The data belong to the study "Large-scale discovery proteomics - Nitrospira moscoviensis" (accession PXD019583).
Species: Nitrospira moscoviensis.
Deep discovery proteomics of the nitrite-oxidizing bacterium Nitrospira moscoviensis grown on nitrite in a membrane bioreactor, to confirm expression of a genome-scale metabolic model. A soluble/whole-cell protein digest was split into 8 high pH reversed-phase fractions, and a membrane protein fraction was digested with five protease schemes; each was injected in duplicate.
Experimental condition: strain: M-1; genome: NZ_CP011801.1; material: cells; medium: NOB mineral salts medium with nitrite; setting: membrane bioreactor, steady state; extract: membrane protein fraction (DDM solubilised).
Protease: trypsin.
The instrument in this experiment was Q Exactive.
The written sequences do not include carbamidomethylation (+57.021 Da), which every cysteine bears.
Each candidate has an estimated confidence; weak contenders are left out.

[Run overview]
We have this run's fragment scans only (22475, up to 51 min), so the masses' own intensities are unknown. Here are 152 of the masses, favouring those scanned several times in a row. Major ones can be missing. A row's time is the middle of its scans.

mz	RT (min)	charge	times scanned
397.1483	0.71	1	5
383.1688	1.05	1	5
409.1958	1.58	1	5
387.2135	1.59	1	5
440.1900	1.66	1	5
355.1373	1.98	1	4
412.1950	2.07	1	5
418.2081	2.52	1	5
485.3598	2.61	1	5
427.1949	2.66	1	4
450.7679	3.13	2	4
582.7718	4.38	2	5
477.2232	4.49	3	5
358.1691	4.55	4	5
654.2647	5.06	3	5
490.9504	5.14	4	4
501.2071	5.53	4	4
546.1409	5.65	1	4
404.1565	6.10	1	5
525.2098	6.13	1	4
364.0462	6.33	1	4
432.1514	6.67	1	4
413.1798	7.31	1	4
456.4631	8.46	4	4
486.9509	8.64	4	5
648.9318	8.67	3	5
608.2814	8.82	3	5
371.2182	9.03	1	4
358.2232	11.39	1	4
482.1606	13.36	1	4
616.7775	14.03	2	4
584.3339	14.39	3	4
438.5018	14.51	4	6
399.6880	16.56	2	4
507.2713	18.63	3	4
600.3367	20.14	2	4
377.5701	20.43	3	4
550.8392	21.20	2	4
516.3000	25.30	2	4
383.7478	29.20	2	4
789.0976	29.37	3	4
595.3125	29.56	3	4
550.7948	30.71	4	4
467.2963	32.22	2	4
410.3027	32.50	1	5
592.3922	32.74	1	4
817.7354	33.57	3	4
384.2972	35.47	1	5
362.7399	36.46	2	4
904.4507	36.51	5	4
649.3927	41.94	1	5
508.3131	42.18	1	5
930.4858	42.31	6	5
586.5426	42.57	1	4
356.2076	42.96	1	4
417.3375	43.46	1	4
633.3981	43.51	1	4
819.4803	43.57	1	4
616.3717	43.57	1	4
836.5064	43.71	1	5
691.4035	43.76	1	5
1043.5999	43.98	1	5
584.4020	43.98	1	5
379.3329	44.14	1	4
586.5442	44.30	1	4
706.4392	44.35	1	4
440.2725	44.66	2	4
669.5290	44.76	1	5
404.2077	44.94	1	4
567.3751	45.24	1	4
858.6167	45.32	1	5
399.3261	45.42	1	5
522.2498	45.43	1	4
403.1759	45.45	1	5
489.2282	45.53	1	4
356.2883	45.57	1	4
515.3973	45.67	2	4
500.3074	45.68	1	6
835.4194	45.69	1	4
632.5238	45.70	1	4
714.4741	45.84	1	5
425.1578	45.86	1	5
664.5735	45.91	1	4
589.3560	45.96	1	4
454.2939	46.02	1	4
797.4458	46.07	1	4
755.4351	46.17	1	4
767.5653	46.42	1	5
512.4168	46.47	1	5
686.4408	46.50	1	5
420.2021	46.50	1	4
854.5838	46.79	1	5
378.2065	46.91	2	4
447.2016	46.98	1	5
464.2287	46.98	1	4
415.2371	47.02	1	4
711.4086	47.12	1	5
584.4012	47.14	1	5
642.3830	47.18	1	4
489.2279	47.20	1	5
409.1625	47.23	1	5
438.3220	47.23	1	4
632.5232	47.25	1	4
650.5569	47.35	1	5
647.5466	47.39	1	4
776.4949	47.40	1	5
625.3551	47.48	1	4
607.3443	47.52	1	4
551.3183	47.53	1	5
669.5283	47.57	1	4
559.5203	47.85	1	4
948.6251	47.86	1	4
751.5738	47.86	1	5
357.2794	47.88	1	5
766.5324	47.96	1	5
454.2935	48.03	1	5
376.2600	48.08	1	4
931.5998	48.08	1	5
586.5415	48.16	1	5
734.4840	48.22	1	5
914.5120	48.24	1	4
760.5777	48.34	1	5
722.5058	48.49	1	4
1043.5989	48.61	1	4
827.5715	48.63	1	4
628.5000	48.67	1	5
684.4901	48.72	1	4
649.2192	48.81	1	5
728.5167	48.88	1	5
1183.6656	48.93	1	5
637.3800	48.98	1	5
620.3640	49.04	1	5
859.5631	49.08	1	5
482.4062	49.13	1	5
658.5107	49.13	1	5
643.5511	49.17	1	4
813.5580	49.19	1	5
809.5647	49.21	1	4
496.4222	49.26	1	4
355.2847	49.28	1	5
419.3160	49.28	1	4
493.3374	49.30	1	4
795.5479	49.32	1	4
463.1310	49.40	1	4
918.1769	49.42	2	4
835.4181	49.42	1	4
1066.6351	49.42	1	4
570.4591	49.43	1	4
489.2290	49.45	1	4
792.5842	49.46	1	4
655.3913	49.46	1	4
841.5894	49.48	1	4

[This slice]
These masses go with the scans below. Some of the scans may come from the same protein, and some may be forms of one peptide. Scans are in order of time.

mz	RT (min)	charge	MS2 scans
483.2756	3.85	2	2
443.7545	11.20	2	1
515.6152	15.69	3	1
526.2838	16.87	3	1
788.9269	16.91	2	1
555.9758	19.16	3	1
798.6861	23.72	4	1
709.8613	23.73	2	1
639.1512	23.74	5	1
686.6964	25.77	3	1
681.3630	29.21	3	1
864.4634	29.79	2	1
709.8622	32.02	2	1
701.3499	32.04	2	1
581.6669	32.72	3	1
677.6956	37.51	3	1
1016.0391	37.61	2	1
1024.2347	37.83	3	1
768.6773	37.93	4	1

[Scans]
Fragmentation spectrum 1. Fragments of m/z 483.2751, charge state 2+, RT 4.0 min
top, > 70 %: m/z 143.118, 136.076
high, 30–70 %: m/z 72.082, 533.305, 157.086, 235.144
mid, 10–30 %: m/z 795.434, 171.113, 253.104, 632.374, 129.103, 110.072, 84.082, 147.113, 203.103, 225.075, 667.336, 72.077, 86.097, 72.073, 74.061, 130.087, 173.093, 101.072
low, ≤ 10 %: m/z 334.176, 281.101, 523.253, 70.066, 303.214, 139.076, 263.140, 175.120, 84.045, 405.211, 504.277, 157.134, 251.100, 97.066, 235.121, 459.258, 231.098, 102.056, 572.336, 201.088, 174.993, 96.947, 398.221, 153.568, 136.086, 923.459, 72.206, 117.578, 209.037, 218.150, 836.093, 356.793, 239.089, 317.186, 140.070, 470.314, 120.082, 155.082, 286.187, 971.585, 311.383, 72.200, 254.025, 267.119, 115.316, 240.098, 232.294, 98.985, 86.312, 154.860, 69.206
Annotation: a2+ = 143.12 | Imm-Y = 136.08 | Imm-V = 72.08 | y4+ = 533.31 | int VY-CO = 235.14 | y6+ = 795.43 | b2+ = 171.11 | y5+ = 632.37 | y1-H2O+ = 129.10 | Imm-K-NH3 = 84.08 | y1+ = 147.11 | int TE-CO = 203.10 | Imm-T = 74.06 | y1-NH3+ = 130.09 | b3+ = 334.18 | y2+ = 303.21 | int VY = 263.14 | Imm-E-H2O = 84.05 | int TE = 231.10 | Imm-E = 102.06 | y6++ = 398.22 | y2-NH3+ = 286.19
Potential peptides:
- AVYVTERK - 0.99
Source protein: Lipoprotein (NITMOv2_3711, A0A0K2GGL1)

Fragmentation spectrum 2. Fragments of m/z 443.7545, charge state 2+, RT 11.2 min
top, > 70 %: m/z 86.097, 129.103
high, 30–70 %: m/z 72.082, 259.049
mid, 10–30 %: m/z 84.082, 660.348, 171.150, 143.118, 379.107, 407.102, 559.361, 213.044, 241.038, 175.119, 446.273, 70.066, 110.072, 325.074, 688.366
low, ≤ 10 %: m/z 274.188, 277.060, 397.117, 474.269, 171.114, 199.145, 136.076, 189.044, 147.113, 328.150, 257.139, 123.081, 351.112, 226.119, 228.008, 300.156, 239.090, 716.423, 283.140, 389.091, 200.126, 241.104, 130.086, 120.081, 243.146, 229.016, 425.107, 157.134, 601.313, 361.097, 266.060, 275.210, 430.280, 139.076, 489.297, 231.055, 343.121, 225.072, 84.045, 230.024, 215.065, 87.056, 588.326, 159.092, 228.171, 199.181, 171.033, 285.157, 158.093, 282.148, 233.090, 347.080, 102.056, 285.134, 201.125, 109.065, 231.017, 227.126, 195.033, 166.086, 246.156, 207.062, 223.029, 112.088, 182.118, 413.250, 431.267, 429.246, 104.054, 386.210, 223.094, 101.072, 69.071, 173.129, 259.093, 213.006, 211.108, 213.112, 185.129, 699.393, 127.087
Annotation: Imm-L/I = 86.10 | Imm-V = 72.08 | a2+ = 171.15 | y1+ = 175.12 | y6+ = 688.37 | b2+ = 199.15 | y4+ = 430.28 | Imm-E-H2O = 84.05 | y1-NH3+ = 158.09 | Imm-E = 102.06 | y2+ = 246.16 | Imm-R-NH3 = 112.09 | y4-NH3+ = 413.25
Potential peptides:
- VVEEALAR - 0.85
- something else - 0.15
Source protein: Lipoprotein (NITMOv2_3711, A0A0K2GGL1)

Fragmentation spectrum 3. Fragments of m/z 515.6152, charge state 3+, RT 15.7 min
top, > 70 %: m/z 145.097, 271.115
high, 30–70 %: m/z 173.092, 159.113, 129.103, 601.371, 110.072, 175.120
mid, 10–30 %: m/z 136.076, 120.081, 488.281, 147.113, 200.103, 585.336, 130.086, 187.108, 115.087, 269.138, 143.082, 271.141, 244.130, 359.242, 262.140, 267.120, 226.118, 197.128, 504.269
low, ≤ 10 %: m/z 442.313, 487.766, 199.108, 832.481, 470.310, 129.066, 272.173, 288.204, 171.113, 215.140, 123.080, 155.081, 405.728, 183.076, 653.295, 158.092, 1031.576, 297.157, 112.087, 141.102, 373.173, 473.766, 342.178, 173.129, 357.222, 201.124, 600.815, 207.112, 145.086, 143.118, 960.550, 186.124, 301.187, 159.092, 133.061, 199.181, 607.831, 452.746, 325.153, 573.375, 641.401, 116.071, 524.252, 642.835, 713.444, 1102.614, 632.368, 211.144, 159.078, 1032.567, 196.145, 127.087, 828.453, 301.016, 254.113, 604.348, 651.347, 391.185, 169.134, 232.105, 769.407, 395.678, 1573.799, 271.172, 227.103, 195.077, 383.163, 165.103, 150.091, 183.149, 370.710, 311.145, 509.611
Annotation: a2+ = 145.10 | b2+ = 173.09 | y1-H2O+ = 129.10 | y1+ = 147.11 | y1-NH3+ = 130.09 | int AAQ = 271.14 | b3+ = 244.13 | y2+ = 262.14 | b3-H2O+ = 226.12 | y4+ = 504.27 | y7+ = 832.48 | b2-H2O+ = 155.08 | y9+ = 1031.58 | b4-H2O+ = 297.16 | y3-H2O+ = 373.17 | int AAAQ = 342.18 | y8+ = 960.55 | y10+ = 1102.61 | y5+ = 632.37 | y3+ = 391.19 | parent-H2O+++ = 509.61
Potential peptides:
- TAAAQAAQSLKIEDK - 0.99
Source protein: Lipoprotein (NITMOv2_3711, A0A0K2GGL1)

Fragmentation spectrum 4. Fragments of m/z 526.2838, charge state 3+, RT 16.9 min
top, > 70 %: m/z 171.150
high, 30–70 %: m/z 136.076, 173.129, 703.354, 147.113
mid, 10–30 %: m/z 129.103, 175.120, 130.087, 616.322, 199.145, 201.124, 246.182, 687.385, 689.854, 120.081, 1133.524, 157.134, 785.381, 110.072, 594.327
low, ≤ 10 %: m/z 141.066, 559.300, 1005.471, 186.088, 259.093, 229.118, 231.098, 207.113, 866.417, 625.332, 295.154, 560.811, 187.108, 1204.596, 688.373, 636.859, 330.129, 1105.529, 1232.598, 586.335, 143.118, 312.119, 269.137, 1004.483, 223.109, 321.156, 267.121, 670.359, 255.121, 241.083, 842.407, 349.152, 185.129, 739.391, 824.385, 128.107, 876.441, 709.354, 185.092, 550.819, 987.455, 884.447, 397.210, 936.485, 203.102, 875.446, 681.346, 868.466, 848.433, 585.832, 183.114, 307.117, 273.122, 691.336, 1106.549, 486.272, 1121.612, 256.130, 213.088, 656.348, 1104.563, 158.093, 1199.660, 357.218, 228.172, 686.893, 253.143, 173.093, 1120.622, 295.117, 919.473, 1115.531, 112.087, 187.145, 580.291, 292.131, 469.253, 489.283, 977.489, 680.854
Compared with scan 2, the neutral mass is about 690.34 Da heavier. Recurring here: that scan's b2+. Shifted by that mass: scan 2's y2+ to 936.49 (y8+ here), y4+ to 1120.62 (y10+ here).
Annotation: a2+ = 171.15 | Imm-Y = 136.08 | y1+ = 147.11 | y1-H2O+ = 129.10 | y1-NH3+ = 130.09 | y11-H2O++ = 616.32 | b2+ = 199.15 | y2+ = 246.18 | y12++ = 689.85 | y5+ = 594.33 | y11++ = 625.33 | y10++ = 560.81 | int EEA = 330.13 | int EEA-H2O = 312.12 | int GYQ = 349.15 | y13++ = 739.39 | y6+ = 709.35 | y8+ = 936.49 | y12-NH3++ = 681.35 | y7-NH3+ = 848.43 | y3-NH3+ = 357.22 | y2-H2O+ = 228.17 | y10+ = 1120.62 | y8-NH3+ = 919.47 | Imm-R-NH3 = 112.09 | y12-H2O++ = 680.85
Potential peptides:
- VVEEALARN(deam)GYQVK - 0.98
Source protein: Lipoprotein (NITMOv2_3711, A0A0K2GGL1)

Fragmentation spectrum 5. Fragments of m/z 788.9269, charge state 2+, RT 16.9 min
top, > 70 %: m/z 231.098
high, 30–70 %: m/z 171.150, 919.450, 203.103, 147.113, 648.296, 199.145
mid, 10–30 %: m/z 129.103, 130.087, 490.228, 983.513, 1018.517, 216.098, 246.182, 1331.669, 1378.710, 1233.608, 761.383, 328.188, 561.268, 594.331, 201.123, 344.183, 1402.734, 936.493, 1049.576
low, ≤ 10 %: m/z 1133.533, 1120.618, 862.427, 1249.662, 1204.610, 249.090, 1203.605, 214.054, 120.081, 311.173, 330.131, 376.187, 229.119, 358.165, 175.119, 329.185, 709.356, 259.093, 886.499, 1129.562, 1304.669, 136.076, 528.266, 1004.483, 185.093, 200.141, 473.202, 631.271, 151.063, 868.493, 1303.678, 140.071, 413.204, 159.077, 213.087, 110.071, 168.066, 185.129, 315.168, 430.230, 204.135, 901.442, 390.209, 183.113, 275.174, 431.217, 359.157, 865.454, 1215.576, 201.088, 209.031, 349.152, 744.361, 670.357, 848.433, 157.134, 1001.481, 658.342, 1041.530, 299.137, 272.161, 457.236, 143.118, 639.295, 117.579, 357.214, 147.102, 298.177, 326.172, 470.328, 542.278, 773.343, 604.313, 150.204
The same neutral mass as scan 4, in a different charge state and at about the same time. The peaks in common include scan 4's b2+, y1+, y2+, y5+, y6+, y8+ and y10+.
Annotation: a2+ = 171.15 | y1+ = 147.11 | b2+ = 199.15 | y1-H2O+ = 129.10 | y1-NH3+ = 130.09 | b9+ = 983.51 | y2+ = 246.18 | b12+ = 1331.67 | y12+ = 1378.71 | b3+ = 328.19 | y5+ = 594.33 | y8+ = 936.49 | y9+ = 1049.58 | y10+ = 1120.62 | y11+ = 1249.66 | b11+ isotope = 1204.61 | b11+ = 1203.61 | int EEA = 330.13 | int VEE = 358.17 | y6+ = 709.36 | Imm-Y = 136.08 | b5+ = 528.27 | b8+ = 868.49 | y7+ = 865.45 | int GYQ = 349.15 | y7-NH3+ = 848.43 | b4+ = 457.24 | y3-NH3+ = 357.21
Potential peptides:
- VVEEALARN(deam)GYQVK - 0.99
Source protein: Lipoprotein (NITMOv2_3711, A0A0K2GGL1)

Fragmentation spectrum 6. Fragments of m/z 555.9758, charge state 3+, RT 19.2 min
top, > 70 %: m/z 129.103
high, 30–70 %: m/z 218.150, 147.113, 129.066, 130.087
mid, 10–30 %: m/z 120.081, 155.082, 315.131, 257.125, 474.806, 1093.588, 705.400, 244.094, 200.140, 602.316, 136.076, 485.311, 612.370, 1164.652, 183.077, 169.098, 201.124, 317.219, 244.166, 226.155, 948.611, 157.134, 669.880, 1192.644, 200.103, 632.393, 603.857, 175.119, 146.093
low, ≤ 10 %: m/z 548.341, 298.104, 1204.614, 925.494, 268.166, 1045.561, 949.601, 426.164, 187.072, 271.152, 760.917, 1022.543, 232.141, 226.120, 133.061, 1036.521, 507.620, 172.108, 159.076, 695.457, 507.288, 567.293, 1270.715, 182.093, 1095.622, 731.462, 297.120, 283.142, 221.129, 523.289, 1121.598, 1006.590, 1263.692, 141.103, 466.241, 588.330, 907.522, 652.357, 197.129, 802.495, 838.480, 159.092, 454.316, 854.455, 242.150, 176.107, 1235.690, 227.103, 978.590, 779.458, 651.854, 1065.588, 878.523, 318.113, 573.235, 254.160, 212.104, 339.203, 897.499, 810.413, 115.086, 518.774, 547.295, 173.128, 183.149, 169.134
Annotation: y1-H2O+ = 129.10 | y2+ = 218.15 | y1+ = 147.11 | b2+ = 129.07 | y1-NH3+ = 130.09 | Imm-F = 120.08 | int QAD = 315.13 | b3+ = 257.13 | y9++ = 474.81 | y13++ = 705.40 | y2-H2O+ = 200.14 | y5+ = 485.31 | y11++ = 612.37 | y2-NH3+ = 201.12 | y3+ = 317.22 | y9+ = 948.61 | y12++ = 669.88 | int PRPLPA = 632.39 | y11-NH3++ = 603.86 | y10++ = 548.34 | int PAV = 268.17 | b5-NH3+ = 426.16 | y14-NH3++ = 760.92 | int AVA = 242.15 | int PAVA = 339.20
Potential peptides:
- GAQADQFPRPLPAVAK - 0.99
Source protein: Lipoprotein (NITMOv2_3711, A0A0K2GGL1)

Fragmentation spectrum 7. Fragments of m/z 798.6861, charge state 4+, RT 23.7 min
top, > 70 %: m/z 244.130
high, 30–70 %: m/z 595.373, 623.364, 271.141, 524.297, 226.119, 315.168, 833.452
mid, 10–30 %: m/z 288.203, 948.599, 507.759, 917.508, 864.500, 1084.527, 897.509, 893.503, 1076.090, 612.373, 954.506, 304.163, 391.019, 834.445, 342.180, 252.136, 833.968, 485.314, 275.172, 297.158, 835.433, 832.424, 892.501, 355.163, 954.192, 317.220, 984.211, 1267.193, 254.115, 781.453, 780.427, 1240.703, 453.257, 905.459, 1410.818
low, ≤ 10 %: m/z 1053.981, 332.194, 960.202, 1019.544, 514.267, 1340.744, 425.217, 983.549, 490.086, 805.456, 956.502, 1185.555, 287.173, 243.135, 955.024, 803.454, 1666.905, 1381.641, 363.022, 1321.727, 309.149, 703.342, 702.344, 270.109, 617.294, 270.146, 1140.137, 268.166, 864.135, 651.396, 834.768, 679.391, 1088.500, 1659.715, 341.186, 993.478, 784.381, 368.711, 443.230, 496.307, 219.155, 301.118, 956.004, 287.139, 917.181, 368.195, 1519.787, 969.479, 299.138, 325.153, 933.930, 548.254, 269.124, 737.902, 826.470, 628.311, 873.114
Against scan 6, the neutral mass is about 1525.81 Da heavier. The peaks in common include scan 6's y3+, y5+, y9+ and y11++.
Annotation: b3+ = 244.13 | int AAQ = 271.14 | b3-H2O+ = 226.12 | b4+ = 315.17 | y16++ = 833.45 | y9+ = 948.60 | y26+++ isotope = 917.51 | y17++ = 897.51 | y25+++ = 893.50 | y20++ = 1076.09 | y11++ = 612.37 | int AAAQ = 342.18 | y5+ = 485.31 | b4-H2O+ = 297.16 | y3+ = 317.22 | y19++ = 1019.54 | b6+ = 514.27 | b5-H2O+ = 425.22 | y28+++ = 983.55 | a4+ = 287.17 | y18++ = 955.02 | y12-NH3+ = 1321.73 | y21++ = 1140.14 | int PAV = 268.17 | b5+ = 443.23 | int AQS = 287.14 | y26+++ = 917.18 | int AQS-H2O = 269.12
Potential peptides:
- TAAAQAAQSLKIEDKGAQADQFPRPLPAVAK - 0.90
Source protein: Lipoprotein (NITMOv2_3711, A0A0K2GGL1)

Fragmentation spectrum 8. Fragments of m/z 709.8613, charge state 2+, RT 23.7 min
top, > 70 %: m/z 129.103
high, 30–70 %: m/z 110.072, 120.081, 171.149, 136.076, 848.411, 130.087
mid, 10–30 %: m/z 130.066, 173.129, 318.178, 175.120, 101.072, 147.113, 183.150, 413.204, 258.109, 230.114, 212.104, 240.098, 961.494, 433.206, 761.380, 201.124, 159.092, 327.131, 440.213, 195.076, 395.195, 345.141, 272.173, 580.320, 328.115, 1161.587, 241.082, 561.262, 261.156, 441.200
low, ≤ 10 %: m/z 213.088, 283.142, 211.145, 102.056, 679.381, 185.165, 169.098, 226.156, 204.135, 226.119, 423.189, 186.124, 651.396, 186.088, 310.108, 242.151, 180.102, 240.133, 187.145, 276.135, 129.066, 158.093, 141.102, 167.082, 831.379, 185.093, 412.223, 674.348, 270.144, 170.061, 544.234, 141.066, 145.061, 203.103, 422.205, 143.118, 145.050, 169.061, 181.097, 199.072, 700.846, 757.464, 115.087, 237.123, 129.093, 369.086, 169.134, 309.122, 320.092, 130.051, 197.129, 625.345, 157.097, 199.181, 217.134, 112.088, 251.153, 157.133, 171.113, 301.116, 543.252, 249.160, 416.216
Annotation: y1-H2O+ = 129.10 | y8+ = 848.41 | y1-NH3+ = 130.09 | y3+ = 318.18 | a1+ = 101.07 | y1+ = 147.11 | b2+ = 258.11 | a2+ = 230.11 | b2-H2O+ = 240.10 | y9+ = 961.49 | y4+ = 433.21 | y7+ = 761.38 | b3-H2O+ = 327.13 | b4-H2O+ = 440.21 | b3+ = 345.14 | b3-NH3+ = 328.12 | b2-NH3+ = 241.08 | y5+ = 561.26 | y2+ = 261.16 | b4-NH3+ = 441.20 | Imm-E = 102.06 | y8-NH3+ = 831.38 | y6+ = 674.35 | y5-NH3+ = 544.23 | int QDG = 301.12 | y5-H2O+ = 543.25 | int SSLQ = 416.22
Potential peptides:
- QESLLSSLQDGNK - 0.99
Source protein: Lipoprotein (NITMOv2_3711, A0A0K2GGL1)

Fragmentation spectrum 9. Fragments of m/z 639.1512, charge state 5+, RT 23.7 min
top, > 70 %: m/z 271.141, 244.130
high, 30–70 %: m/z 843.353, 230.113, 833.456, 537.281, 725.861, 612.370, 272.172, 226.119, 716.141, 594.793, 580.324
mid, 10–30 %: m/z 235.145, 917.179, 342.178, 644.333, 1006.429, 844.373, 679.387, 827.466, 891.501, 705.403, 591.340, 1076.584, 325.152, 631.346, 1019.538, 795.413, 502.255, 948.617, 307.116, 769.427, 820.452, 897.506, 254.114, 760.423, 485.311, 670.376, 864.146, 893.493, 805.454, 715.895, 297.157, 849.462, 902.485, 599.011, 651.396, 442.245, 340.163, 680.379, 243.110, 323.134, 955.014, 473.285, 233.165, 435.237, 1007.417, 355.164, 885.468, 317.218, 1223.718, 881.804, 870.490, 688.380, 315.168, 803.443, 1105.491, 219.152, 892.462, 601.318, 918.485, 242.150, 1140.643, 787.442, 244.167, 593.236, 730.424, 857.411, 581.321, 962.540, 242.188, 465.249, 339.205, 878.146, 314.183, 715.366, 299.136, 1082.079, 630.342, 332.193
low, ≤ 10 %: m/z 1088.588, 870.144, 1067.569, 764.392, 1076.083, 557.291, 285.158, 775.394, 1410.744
The same neutral mass as scan 7, in a different charge state and at about the same time. The peaks in common include scan 7's y11++, y16++, y17++, y18++, y19++, y20++, y25+++ and y26+++.
Annotation: int AAQ = 271.14 | b3+ = 244.13 | y16++ = 833.46 | y11++ = 612.37 | b3-H2O+ = 226.12 | y26+++ = 917.18 | int AAAQ = 342.18 | y13++ = 705.40 | y20++ isotope = 1076.58 | y19++ = 1019.54 | y14++ = 769.43 | y17++ = 897.51 | y21+++ = 760.42 | y5+ = 485.31 | y25+++ = 893.49 | b4-H2O+ = 297.16 | y18++ = 955.01 | y3+ = 317.22 | y11+ = 1223.72 | b4+ = 315.17 | b19-H2O++ = 918.49 | int AVA = 242.15 | int PAVA = 339.21 | y20-NH3++ = 1067.57 | y20++ = 1076.08
Potential peptides:
- TAAAQAAQSLKIEDKGAQADQFPRPLPAVAK - 0.99
Source protein: Lipoprotein (NITMOv2_3711, A0A0K2GGL1)
Further peaks fit a co-eluting peptide: DRGINDGDYVYVDGNPVDRPYR, 4+, precursor 639.56. Ions: y3+ = 435.24 | y4+ = 591.34 | y7+ = 902.49 | b9+ = 1006.43 | b10+ = 1105.49

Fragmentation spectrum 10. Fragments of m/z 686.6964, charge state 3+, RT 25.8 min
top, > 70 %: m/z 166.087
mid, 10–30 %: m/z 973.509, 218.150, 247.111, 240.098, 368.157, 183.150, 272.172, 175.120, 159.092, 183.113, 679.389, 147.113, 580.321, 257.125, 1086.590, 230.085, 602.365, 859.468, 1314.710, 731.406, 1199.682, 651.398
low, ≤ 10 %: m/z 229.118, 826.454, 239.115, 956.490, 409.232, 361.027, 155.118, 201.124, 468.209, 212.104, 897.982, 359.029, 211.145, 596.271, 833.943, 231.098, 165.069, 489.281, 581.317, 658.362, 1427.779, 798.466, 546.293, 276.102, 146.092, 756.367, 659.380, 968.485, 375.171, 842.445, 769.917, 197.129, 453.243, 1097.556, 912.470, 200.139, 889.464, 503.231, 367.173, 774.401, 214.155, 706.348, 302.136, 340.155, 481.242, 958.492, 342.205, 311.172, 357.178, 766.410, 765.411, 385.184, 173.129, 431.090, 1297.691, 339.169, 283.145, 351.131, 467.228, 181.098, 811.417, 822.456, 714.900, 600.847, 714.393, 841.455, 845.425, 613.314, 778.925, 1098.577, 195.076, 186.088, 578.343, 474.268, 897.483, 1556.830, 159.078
Annotation: y8+ = 973.51 | y2+ = 218.15 | b2+ = 247.11 | b2-CH4SO+ = 183.11 | y1+ = 147.11 | y9+ = 1086.59 | y5+ = 602.37 | y7+ = 859.47 | y11+ = 1314.71 | y6+ = 731.41 | y10+ = 1199.68 | b16++ = 956.49 | y2-NH3+ = 201.12 | y15-NH3++ = 897.98 | y14-NH3++ = 833.94 | y4+ = 489.28 | y12+ = 1427.78 | b3+ = 375.17 | y14++ = 842.45 | y13-NH3++ = 769.92 | y2-H2O+ = 200.14 | b4+ = 503.23 | int IDL = 342.21 | b3-CH4SO+ = 311.17 | int QID = 357.18 | int QQQ = 385.18 | y11-NH3+ = 1297.69 | y12++ isotope = 714.90 | y12++ = 714.39 | y7-H2O+ = 841.46 | y15-H2O++ = 897.48
Potential peptides:
- VM(ox)QQQIDLLNQELRDAK - 0.99
Source protein: Lipoprotein (NITMOv2_3711, A0A0K2GGL1)

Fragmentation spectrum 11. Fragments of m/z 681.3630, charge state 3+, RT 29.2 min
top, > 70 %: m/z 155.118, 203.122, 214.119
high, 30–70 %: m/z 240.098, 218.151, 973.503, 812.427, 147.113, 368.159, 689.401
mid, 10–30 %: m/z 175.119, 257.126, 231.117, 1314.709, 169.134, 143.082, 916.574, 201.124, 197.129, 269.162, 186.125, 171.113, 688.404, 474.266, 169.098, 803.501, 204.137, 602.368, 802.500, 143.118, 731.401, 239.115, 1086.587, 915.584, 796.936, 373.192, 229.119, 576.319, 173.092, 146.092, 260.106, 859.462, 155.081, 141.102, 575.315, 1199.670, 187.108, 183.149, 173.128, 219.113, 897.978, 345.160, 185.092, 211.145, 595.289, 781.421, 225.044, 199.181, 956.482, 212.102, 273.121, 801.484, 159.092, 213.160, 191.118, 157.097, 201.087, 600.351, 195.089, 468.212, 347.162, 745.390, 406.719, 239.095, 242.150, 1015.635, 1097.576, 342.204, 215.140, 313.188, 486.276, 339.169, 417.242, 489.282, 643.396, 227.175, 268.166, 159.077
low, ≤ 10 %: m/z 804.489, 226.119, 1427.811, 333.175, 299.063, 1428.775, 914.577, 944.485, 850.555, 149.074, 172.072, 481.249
Compared with scan 10, this peptide measures about 16.00 Da lighter. Shared peaks include scan 10's y4+, y5+, y6+, y7+, y8+, y9+, y10+ and y11+. Shifted by that mass: scan 10's b2+ to 231.12.
Annotation: a2+ = 203.12 | y2+ = 218.15 | y8+ = 973.50 | y1+ = 147.11 | b2+ = 231.12 | y11+ = 1314.71 | y2-NH3+ = 201.12 | y5+ = 602.37 | y6+ = 731.40 | y9+ = 1086.59 | y7+ = 859.46 | y10+ = 1199.67 | y15-NH3++ = 897.98 | b8+ = 956.48 | y10++ = 600.35 | int IDL = 342.20 | y4+ = 489.28 | y12+ = 1427.81 | y3+ = 333.18
Potential peptides:
- VMQQQIDLLNQELRDAK - 0.99
Source protein: Lipoprotein (NITMOv2_3711, A0A0K2GGL1)

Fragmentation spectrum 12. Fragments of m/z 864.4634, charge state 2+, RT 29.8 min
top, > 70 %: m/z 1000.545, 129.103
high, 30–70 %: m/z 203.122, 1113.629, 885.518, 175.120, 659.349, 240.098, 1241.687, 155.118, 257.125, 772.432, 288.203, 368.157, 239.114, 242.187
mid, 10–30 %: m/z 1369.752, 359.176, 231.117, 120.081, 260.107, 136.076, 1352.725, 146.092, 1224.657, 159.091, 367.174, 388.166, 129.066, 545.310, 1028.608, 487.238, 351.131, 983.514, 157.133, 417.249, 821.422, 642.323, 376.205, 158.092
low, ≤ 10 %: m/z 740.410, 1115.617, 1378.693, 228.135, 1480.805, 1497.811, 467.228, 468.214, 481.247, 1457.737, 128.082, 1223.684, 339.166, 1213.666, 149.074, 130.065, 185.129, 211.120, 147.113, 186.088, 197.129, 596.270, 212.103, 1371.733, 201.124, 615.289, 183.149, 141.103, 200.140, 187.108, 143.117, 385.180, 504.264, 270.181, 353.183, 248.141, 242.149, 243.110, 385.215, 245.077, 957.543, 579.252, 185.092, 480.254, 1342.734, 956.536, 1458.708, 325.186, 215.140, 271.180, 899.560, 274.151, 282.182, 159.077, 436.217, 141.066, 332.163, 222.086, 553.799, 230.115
Against scan 11, the neutral mass is about 314.15 Da lighter. Shared peaks include that scan's b2+. Moved by the same mass: scan 11's y6+ to 417.25 (y3+ here), y7+ to 545.31 (y4+ here), y8+ to 659.35 (y5+ here), y9+ to 772.43 (y6+ here), y10+ to 885.52 (y7+ here).
Annotation: y8+ = 1000.55 | a2+ = 203.12 | y9+ = 1113.63 | y7+ = 885.52 | y1+ = 175.12 | y5+ = 659.35 | y10+ = 1241.69 | int QQ = 257.13 | y6+ = 772.43 | y2+ = 288.20 | y11+ = 1369.75 | b3+ = 359.18 | b2+ = 231.12 | int MQ = 260.11 | y11-NH3+ = 1352.73 | y10-NH3+ = 1224.66 | int MQQ = 388.17 | y4+ = 545.31 | b4+ = 487.24 | y8-NH3+ = 983.51 | y3+ = 417.25 | y5-NH3+ = 642.32 | y1-NH3+ = 158.09 | int LN = 228.14 | y12+ = 1497.81 | y10-H2O+ = 1223.68 | b5+ = 615.29 | int LN-CO = 200.14 | int QI = 242.15 | int NQ = 243.11 | y2-NH3+ = 271.18
Potential peptides:
- VMQQQIDLLNQELR - 0.99
Source protein: Lipoprotein (NITMOv2_3711, A0A0K2GGL1)

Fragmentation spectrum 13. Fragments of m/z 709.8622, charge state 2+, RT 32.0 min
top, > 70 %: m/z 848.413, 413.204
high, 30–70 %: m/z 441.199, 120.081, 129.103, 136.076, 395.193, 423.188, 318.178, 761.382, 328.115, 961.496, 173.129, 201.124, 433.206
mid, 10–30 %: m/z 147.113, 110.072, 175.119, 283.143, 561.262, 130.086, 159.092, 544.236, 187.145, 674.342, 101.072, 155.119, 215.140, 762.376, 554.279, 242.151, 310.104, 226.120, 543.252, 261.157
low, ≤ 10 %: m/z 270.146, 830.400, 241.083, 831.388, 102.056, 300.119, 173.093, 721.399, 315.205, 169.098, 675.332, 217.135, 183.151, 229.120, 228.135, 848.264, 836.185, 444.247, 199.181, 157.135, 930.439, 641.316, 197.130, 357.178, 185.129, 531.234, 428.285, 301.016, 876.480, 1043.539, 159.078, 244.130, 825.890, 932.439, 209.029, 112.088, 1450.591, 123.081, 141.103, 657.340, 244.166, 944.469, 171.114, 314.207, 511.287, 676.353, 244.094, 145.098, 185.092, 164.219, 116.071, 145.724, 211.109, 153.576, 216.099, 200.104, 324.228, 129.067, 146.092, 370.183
The same precursor as scan 8, but 8 min later. The peaks in common include scan 8's y2+, y3+, y4+, y5+, y6+, y7+, y8+ and y9+.
Annotation: y8+ = 848.41 | b4-NH3+ = 441.20 | y1-H2O+ = 129.10 | y3+ = 318.18 | y7+ = 761.38 | b3-NH3+ = 328.12 | y9+ = 961.50 | y4+ = 433.21 | y1+ = 147.11 | y5+ = 561.26 | y1-NH3+ = 130.09 | y5-NH3+ = 544.24 | y6+ = 674.34 | a1+ = 101.07 | b5-NH3+ = 554.28 | y5-H2O+ = 543.25 | y2+ = 261.16 | y8-H2O+ = 830.40 | b2-NH3+ = 241.08 | y8-NH3+ = 831.39 | Imm-E = 102.06 | b6-NH3+ = 641.32 | int LQD = 357.18 | y2-NH3+ = 244.13 | y9-NH3+ = 944.47 | int SLL = 314.21
Potential peptides:
- QESLLSSLQDGNK - 0.99
Source protein: Lipoprotein (NITMOv2_3711, A0A0K2GGL1)

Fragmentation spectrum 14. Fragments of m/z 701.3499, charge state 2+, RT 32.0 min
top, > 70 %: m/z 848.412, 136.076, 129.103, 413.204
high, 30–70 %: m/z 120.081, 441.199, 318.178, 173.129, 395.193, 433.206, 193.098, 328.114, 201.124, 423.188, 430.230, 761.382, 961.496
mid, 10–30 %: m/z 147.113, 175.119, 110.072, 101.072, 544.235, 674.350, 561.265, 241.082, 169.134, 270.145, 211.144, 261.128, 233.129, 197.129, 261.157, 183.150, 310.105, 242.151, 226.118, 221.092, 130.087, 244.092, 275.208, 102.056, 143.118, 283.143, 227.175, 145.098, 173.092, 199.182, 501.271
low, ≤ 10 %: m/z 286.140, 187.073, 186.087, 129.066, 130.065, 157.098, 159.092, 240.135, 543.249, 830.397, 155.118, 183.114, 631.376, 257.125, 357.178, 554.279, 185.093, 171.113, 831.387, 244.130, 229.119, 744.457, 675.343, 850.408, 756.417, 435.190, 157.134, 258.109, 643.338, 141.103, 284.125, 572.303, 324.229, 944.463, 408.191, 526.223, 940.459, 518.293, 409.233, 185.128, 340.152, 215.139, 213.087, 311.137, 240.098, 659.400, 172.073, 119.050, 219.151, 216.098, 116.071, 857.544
Compared with scan 8, the neutral mass is about 17.02 Da lighter. Recurring here: scan 8's y2+, y3+, y4+, y5+, y6+, y7+, y8+ and y9+. Shifted by that mass: scan 8's b2+ to 241.08, b3+ to 328.11.
Annotation: y8+ = 848.41 | y1-H2O+ = 129.10 | a4+ = 413.20 | b4+ = 441.20 | y3+ = 318.18 | y4+ = 433.21 | b3+ = 328.11 | b4-H2O+ = 423.19 | y7+ = 761.38 | y9+ = 961.50 | y1+ = 147.11 | Imm-Q = 101.07 | y5-NH3+ = 544.24 | y6+ = 674.35 | y5+ = 561.27 | b2+ = 241.08 | y2+ = 261.16 | b3-H2O+ = 310.11 | y1-NH3+ = 130.09 | Imm-E = 102.06 | y5-H2O+ = 543.25 | y8-H2O+ = 830.40 | int LQD = 357.18 | b5+ = 554.28 | y8-NH3+ = 831.39 | y2-NH3+ = 244.13 | y11-H2O++ = 572.30 | y9-NH3+ = 944.46 | a2+ = 213.09
Potential peptides:
- (pyro)-QESLLSSLQDGNK - 0.99
Source protein: Lipoprotein (NITMOv2_3711, A0A0K2GGL1)
Further peaks fit a co-eluting peptide: TAFDVILAAAPADK, 2+, precursor 701.88. Ions: b2+ = 173.09 | y4+ = 430.23 | b4+ = 435.19 | y5+ = 501.27 | y7+ = 643.34

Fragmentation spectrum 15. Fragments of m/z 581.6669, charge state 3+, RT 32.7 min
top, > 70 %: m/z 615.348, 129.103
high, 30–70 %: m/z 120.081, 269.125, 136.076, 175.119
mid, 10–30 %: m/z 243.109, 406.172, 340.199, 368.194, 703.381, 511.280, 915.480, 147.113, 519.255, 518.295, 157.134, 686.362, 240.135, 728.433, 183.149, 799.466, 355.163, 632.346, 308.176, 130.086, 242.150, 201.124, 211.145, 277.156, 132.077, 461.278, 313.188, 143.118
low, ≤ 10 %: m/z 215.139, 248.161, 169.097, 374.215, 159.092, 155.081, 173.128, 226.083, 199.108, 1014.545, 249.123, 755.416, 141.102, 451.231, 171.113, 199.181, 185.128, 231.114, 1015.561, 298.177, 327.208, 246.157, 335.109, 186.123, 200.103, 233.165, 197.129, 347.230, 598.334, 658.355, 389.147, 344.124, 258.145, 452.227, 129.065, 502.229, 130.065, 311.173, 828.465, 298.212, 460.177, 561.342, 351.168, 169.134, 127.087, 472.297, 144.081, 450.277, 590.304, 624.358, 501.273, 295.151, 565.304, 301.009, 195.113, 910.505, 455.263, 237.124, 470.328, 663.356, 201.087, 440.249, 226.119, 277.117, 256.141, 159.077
Annotation: y6+ = 615.35 | y1-H2O+ = 129.10 | int PGN = 269.13 | Imm-Y = 136.08 | b2+ = 243.11 | b3+ = 406.17 | int PGNV = 368.19 | b6+ = 703.38 | y1+ = 147.11 | b4+ = 519.26 | y5+ = 518.30 | b6-NH3+ = 686.36 | y7+ = 728.43 | y8+ = 799.47 | b5+ = 632.35 | y6++ = 308.18 | y1-NH3+ = 130.09 | y4+ = 461.28 | int ALQ = 313.19 | y2+ = 248.16 | b2-NH3+ = 226.08 | b9+ = 1015.56 | y3+ = 347.23 | b3-NH3+ = 389.15 | b4-NH3+ = 502.23 | int LIA = 298.21 | y5-NH3+ = 501.27 | y9-NH3+ = 910.51 | y9-H2O++ = 455.26
Potential peptides:
- NQYLIALQALPGNVTK - 0.99
Source protein: Lipoprotein (NITMOv2_3711, A0A0K2GGL1)

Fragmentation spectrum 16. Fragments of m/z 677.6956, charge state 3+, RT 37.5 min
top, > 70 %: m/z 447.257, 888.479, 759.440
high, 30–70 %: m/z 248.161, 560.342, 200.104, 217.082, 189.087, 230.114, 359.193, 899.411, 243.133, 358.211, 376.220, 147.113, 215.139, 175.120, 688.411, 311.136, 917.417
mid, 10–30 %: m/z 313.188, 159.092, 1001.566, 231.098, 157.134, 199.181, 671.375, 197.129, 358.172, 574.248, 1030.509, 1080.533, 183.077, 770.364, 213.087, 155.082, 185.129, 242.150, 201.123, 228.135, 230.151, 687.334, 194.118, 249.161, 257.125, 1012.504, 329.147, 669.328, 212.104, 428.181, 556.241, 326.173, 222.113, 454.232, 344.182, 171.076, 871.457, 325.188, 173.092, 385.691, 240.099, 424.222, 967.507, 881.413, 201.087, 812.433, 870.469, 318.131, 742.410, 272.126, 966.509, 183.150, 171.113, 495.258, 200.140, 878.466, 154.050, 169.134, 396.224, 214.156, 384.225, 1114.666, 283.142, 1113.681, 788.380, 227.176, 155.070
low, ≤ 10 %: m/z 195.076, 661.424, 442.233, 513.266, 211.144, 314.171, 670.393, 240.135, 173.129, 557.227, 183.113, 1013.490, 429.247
Annotation: y4+ = 447.26 | y8+ = 888.48 | y7+ = 759.44 | y2+ = 248.16 | y5+ = 560.34 | int AQ = 200.10 | b2+ = 217.08 | a2+ = 189.09 | int TQ = 230.11 | y3-NH3+ = 359.19 | b8-H2O+ = 899.41 | int EL = 243.13 | y3-H2O+ = 358.21 | y3+ = 376.22 | y1+ = 147.11 | int LT = 215.14 | int EAQ-H2O = 311.14 | b8+ = 917.42 | int AQL = 313.19 | y9+ = 1001.57 | int ET = 231.10 | int LA-CO = 157.13 | int LL-CO = 199.18 | y6-NH3+ = 671.38 | int LT-H2O = 197.13 | int TQQ = 358.17 | b5+ = 574.25 | b9+ = 1030.51 | int EA-H2O = 183.08 | b7-H2O+ = 770.36 | int ET-H2O = 213.09 | int LA = 185.13 | int QL = 242.15 | y2-H2O+ = 230.15 | b6+ = 687.33 | int QQ = 257.13 | b9-H2O+ = 1012.50 | int EAQ = 329.15 | b6-H2O+ = 669.33 | int TQ-H2O = 212.10 | b4-H2O+ = 428.18 | b5-H2O+ = 556.24 | int LTE-H2O = 326.17 | int LTE = 344.18 | y8-NH3+ = 871.46 | int EA-CO = 173.09 | int EA = 201.09 | y8-H2O+ = 870.47 | b3+ = 318.13 | y7-NH3+ = 742.41 | int QL-CO = 214.16 | int AQLA = 384.23 | b7+ = 788.38 | int LL = 227.18 | int LEAQ = 442.23 | int LEA = 314.17 | y6-H2O+ = 670.39 | b5-NH3+ = 557.23 | b9-NH3+ = 1013.49 | y4-H2O+ = 429.25
Potential peptides:
- SETQQLTELLEAQLAQTK - 0.99
Source protein: Lipoprotein (NITMOv2_3711, A0A0K2GGL1)

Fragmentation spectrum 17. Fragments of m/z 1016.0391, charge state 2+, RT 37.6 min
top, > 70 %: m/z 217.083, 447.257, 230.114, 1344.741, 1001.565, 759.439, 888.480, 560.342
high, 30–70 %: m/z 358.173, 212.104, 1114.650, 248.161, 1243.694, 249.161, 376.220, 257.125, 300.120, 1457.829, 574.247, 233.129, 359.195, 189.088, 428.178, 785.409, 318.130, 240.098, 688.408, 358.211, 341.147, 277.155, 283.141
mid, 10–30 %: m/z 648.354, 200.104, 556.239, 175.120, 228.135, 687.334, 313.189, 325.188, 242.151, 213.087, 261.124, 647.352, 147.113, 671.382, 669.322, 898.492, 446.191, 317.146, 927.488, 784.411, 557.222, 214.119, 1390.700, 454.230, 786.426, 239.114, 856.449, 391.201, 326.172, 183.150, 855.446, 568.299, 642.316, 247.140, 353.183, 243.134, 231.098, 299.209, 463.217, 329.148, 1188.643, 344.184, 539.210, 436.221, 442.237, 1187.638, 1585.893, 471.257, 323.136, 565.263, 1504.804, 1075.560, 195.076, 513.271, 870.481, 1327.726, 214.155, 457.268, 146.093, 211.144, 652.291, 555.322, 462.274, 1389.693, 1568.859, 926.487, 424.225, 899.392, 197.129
The same neutral mass as scan 16, at another charge and at about the same time. Recurring here: that scan's y1+, y2+, y3+, y4+, y5+, y7+, y8+ and y9+.
Annotation: b2+ = 217.08 | y4+ = 447.26 | int TQ = 230.11 | y12+ = 1344.74 | y9+ = 1001.57 | y7+ = 759.44 | y8+ = 888.48 | y5+ = 560.34 | int TQQ = 358.17 | int TQ-H2O = 212.10 | y10+ = 1114.65 | y2+ = 248.16 | y11+ = 1243.69 | y3+ = 376.22 | int QQ = 257.13 | b3-H2O+ = 300.12 | y13+ = 1457.83 | b5+ = 574.25 | y3-NH3+ = 359.20 | a2+ = 189.09 | b4-H2O+ = 428.18 | b3+ = 318.13 | y6+ = 688.41 | y3-H2O+ = 358.21 | int AQ = 200.10 | b5-H2O+ = 556.24 | b6+ = 687.33 | int AQL = 313.19 | int QL = 242.15 | int ET-H2O = 213.09 | y1+ = 147.11 | b6-H2O+ = 669.32 | b4+ = 446.19 | b5-NH3+ = 557.22 | int LTE-H2O = 326.17 | int EL = 243.13 | int ET = 231.10 | int EAQ = 329.15 | int LTE = 344.18 | y14+ = 1585.89 | int TQQL = 471.26 | y12-NH3+ = 1327.73 | int QL-CO = 214.16 | int LTEL = 457.27 | y14-NH3+ = 1568.86
Potential peptides:
- SETQQLTELLEAQLAQTK - 0.99
Source protein: Lipoprotein (NITMOv2_3711, A0A0K2GGL1)

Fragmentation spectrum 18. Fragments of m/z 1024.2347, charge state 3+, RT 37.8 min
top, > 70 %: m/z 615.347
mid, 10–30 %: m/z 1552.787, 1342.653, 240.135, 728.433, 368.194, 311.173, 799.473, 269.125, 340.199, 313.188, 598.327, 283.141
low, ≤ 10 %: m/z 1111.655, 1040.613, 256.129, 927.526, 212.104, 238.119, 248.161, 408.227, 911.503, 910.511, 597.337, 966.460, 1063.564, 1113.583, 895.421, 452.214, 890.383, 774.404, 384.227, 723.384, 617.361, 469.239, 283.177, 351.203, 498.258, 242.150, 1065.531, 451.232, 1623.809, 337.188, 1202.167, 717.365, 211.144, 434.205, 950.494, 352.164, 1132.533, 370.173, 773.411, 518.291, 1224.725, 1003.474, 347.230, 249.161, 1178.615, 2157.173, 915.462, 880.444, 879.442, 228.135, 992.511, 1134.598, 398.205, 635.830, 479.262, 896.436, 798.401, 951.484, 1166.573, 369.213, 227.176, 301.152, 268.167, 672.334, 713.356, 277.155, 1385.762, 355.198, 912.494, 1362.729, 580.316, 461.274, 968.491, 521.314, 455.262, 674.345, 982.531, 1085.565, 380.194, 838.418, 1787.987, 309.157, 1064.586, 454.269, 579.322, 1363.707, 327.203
Compared with scan 15, this peptide measures about 1327.70 Da heavier. Recurring here: scan 15's y2+, y3+, y4+, y5+, y6+, y7+ and y8+.
Annotation: y6+ = 615.35 | b15-H2O+ = 1552.79 | y7+ = 728.43 | int PGNV = 368.19 | y8+ = 799.47 | int PGN = 269.13 | int ALQ = 313.19 | y6-NH3+ = 598.33 | b3-H2O+ = 283.14 | y11+ = 1111.66 | y10+ = 1040.61 | int PAS = 256.13 | y9+ = 927.53 | int NP = 212.10 | int PAS-H2O = 238.12 | y2+ = 248.16 | y9-NH3+ = 910.51 | y6-H2O+ = 597.34 | b20-H2O++ = 1063.56 | b5-NH3+ = 452.21 | int ALQA = 384.23 | b5+ = 469.24 | int PASLE = 498.26 | int LQ = 242.15 | b5-H2O+ = 451.23 | int LP = 211.14 | b10-H2O+ = 950.49 | int SNPA = 370.17 | y5+ = 518.29 | y12+ = 1224.73 | y3+ = 347.23 | int YL-CO = 249.16 | y20-NH3+ = 2157.17 | b17-NH3++ = 915.46 | b9-NH3+ = 880.44 | int VAG = 228.14 | b4+ = 398.21 | b8+ = 798.40 | b10-NH3+ = 951.48 | int PASL = 369.21 | int LI = 227.18 | b3+ = 301.15 | int LPG = 268.17 | b14-NH3++ = 713.36 | int YL = 277.16 | y26++ = 1385.76 | b26++ = 1362.73 | y4+ = 461.27 | y9-H2O++ = 455.26 | b4-H2O+ = 380.19
Potential peptides:
- VSNPASLEVAGFRNQYLIALQALPGNVTK - 0.99
Source protein: Lipoprotein (NITMOv2_3711, A0A0K2GGL1)
Further peaks fit a co-eluting peptide: SVPAAAPIPIELPEGMWDR, 2+, precursor 1025.04. Ions: b4+ = 355.20 | y7+ = 890.38 | y8+ = 1003.47 | y11+ = 1342.65

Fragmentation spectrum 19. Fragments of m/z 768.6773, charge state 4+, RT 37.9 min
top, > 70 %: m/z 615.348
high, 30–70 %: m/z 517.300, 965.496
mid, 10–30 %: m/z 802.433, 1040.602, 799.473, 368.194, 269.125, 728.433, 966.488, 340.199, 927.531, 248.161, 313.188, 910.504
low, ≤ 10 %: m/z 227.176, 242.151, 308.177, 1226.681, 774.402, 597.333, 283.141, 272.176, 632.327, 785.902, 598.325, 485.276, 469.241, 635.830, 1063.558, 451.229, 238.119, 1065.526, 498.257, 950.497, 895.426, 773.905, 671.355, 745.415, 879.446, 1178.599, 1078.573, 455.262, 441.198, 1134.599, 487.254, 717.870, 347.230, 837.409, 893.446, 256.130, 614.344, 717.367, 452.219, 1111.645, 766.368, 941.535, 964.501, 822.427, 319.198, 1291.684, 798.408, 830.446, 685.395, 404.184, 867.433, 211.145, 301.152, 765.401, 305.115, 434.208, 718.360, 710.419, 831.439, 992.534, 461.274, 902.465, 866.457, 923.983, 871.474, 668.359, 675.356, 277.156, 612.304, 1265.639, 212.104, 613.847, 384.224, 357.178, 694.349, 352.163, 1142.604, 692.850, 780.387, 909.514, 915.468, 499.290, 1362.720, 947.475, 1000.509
Annotation: y6+ = 615.35 | y10+ = 1040.60 | y8+ = 799.47 | int PGNV = 368.19 | int PGN = 269.13 | y7+ = 728.43 | y9+ = 927.53 | y2+ = 248.16 | int ALQ = 313.19 | y9-NH3+ = 910.50 | int LI = 227.18 | int LQ = 242.15 | y6++ = 308.18 | y6-H2O+ = 597.33 | b3-H2O+ = 283.14 | b15++ = 785.90 | y6-NH3+ = 598.33 | b5+ = 469.24 | b20-H2O++ = 1063.56 | b5-H2O+ = 451.23 | int PAS-H2O = 238.12 | int PASLE = 498.26 | b10-H2O+ = 950.50 | b9-H2O+ = 879.45 | y9-H2O++ = 455.26 | y3+ = 347.23 | int PAS = 256.13 | b5-NH3+ = 452.22 | y11+ = 1111.65 | y17-NH3++ = 941.54 | b8+ = 798.41 | b16++ = 867.43 | int LP = 211.15 | b3+ = 301.15 | y7-H2O+ = 710.42 | y4+ = 461.27 | b17++ = 923.98 | int YL = 277.16 | int NP = 212.10 | int ALQA = 384.22 | int EVAG = 357.18 | b8-H2O+ = 780.39 | y9-H2O+ = 909.51 | b17-NH3++ = 915.47 | b26++ = 1362.72
Potential peptides:
- VSNPASLEVAGFRNQYLIALQALPGNVTK at M+1 - 0.99
Source protein: Lipoprotein (NITMOv2_3711, A0A0K2GGL1)

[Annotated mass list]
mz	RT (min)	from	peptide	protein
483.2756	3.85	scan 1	AVYVTERK	Lipoprotein (A0A0K2GGL1)
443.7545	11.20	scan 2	VVEEALAR	Lipoprotein (A0A0K2GGL1)
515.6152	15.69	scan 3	TAAAQAAQSLKIEDK	Lipoprotein (A0A0K2GGL1)
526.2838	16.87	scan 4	VVEEALARN(deam)GYQVK	Lipoprotein (A0A0K2GGL1)
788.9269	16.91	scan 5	VVEEALARN(deam)GYQVK	Lipoprotein (A0A0K2GGL1)
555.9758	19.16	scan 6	GAQADQFPRPLPAVAK	Lipoprotein (A0A0K2GGL1)
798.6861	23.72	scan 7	TAAAQAAQSLKIEDKGAQADQFPRPLPAVAK	Lipoprotein (A0A0K2GGL1)
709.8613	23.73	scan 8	QESLLSSLQDGNK	Lipoprotein (A0A0K2GGL1)
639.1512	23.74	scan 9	TAAAQAAQSLKIEDKGAQADQFPRPLPAVAK	Lipoprotein (A0A0K2GGL1)
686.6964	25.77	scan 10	VM(ox)QQQIDLLNQELRDAK	Lipoprotein (A0A0K2GGL1)
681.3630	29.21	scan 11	VMQQQIDLLNQELRDAK	Lipoprotein (A0A0K2GGL1)
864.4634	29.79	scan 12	VMQQQIDLLNQELR	Lipoprotein (A0A0K2GGL1)
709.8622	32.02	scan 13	QESLLSSLQDGNK	Lipoprotein (A0A0K2GGL1)
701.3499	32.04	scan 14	(pyro)-QESLLSSLQDGNK	Lipoprotein (A0A0K2GGL1)
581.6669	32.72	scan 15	NQYLIALQALPGNVTK	Lipoprotein (A0A0K2GGL1)
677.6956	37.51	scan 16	SETQQLTELLEAQLAQTK	Lipoprotein (A0A0K2GGL1)
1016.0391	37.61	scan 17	SETQQLTELLEAQLAQTK	Lipoprotein (A0A0K2GGL1)
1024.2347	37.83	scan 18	VSNPASLEVAGFRNQYLIALQALPGNVTK	Lipoprotein (A0A0K2GGL1)
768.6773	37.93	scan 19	VSNPASLEVAGFRNQYLIALQALPGNVTK at M+1	Lipoprotein (A0A0K2GGL1)

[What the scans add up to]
- Scans 1, 2, 3, 4, 5, 6, 7, 8, 9, 10, 11, 12, 13, 14, 15, 16, 17, 18 and 19: 12 peptides of Lipoprotein (NITMOv2_3711, A0A0K2GGL1). These scans cover residues 55-84, 92-109, 118-162 and 171-207 of its 252 residues.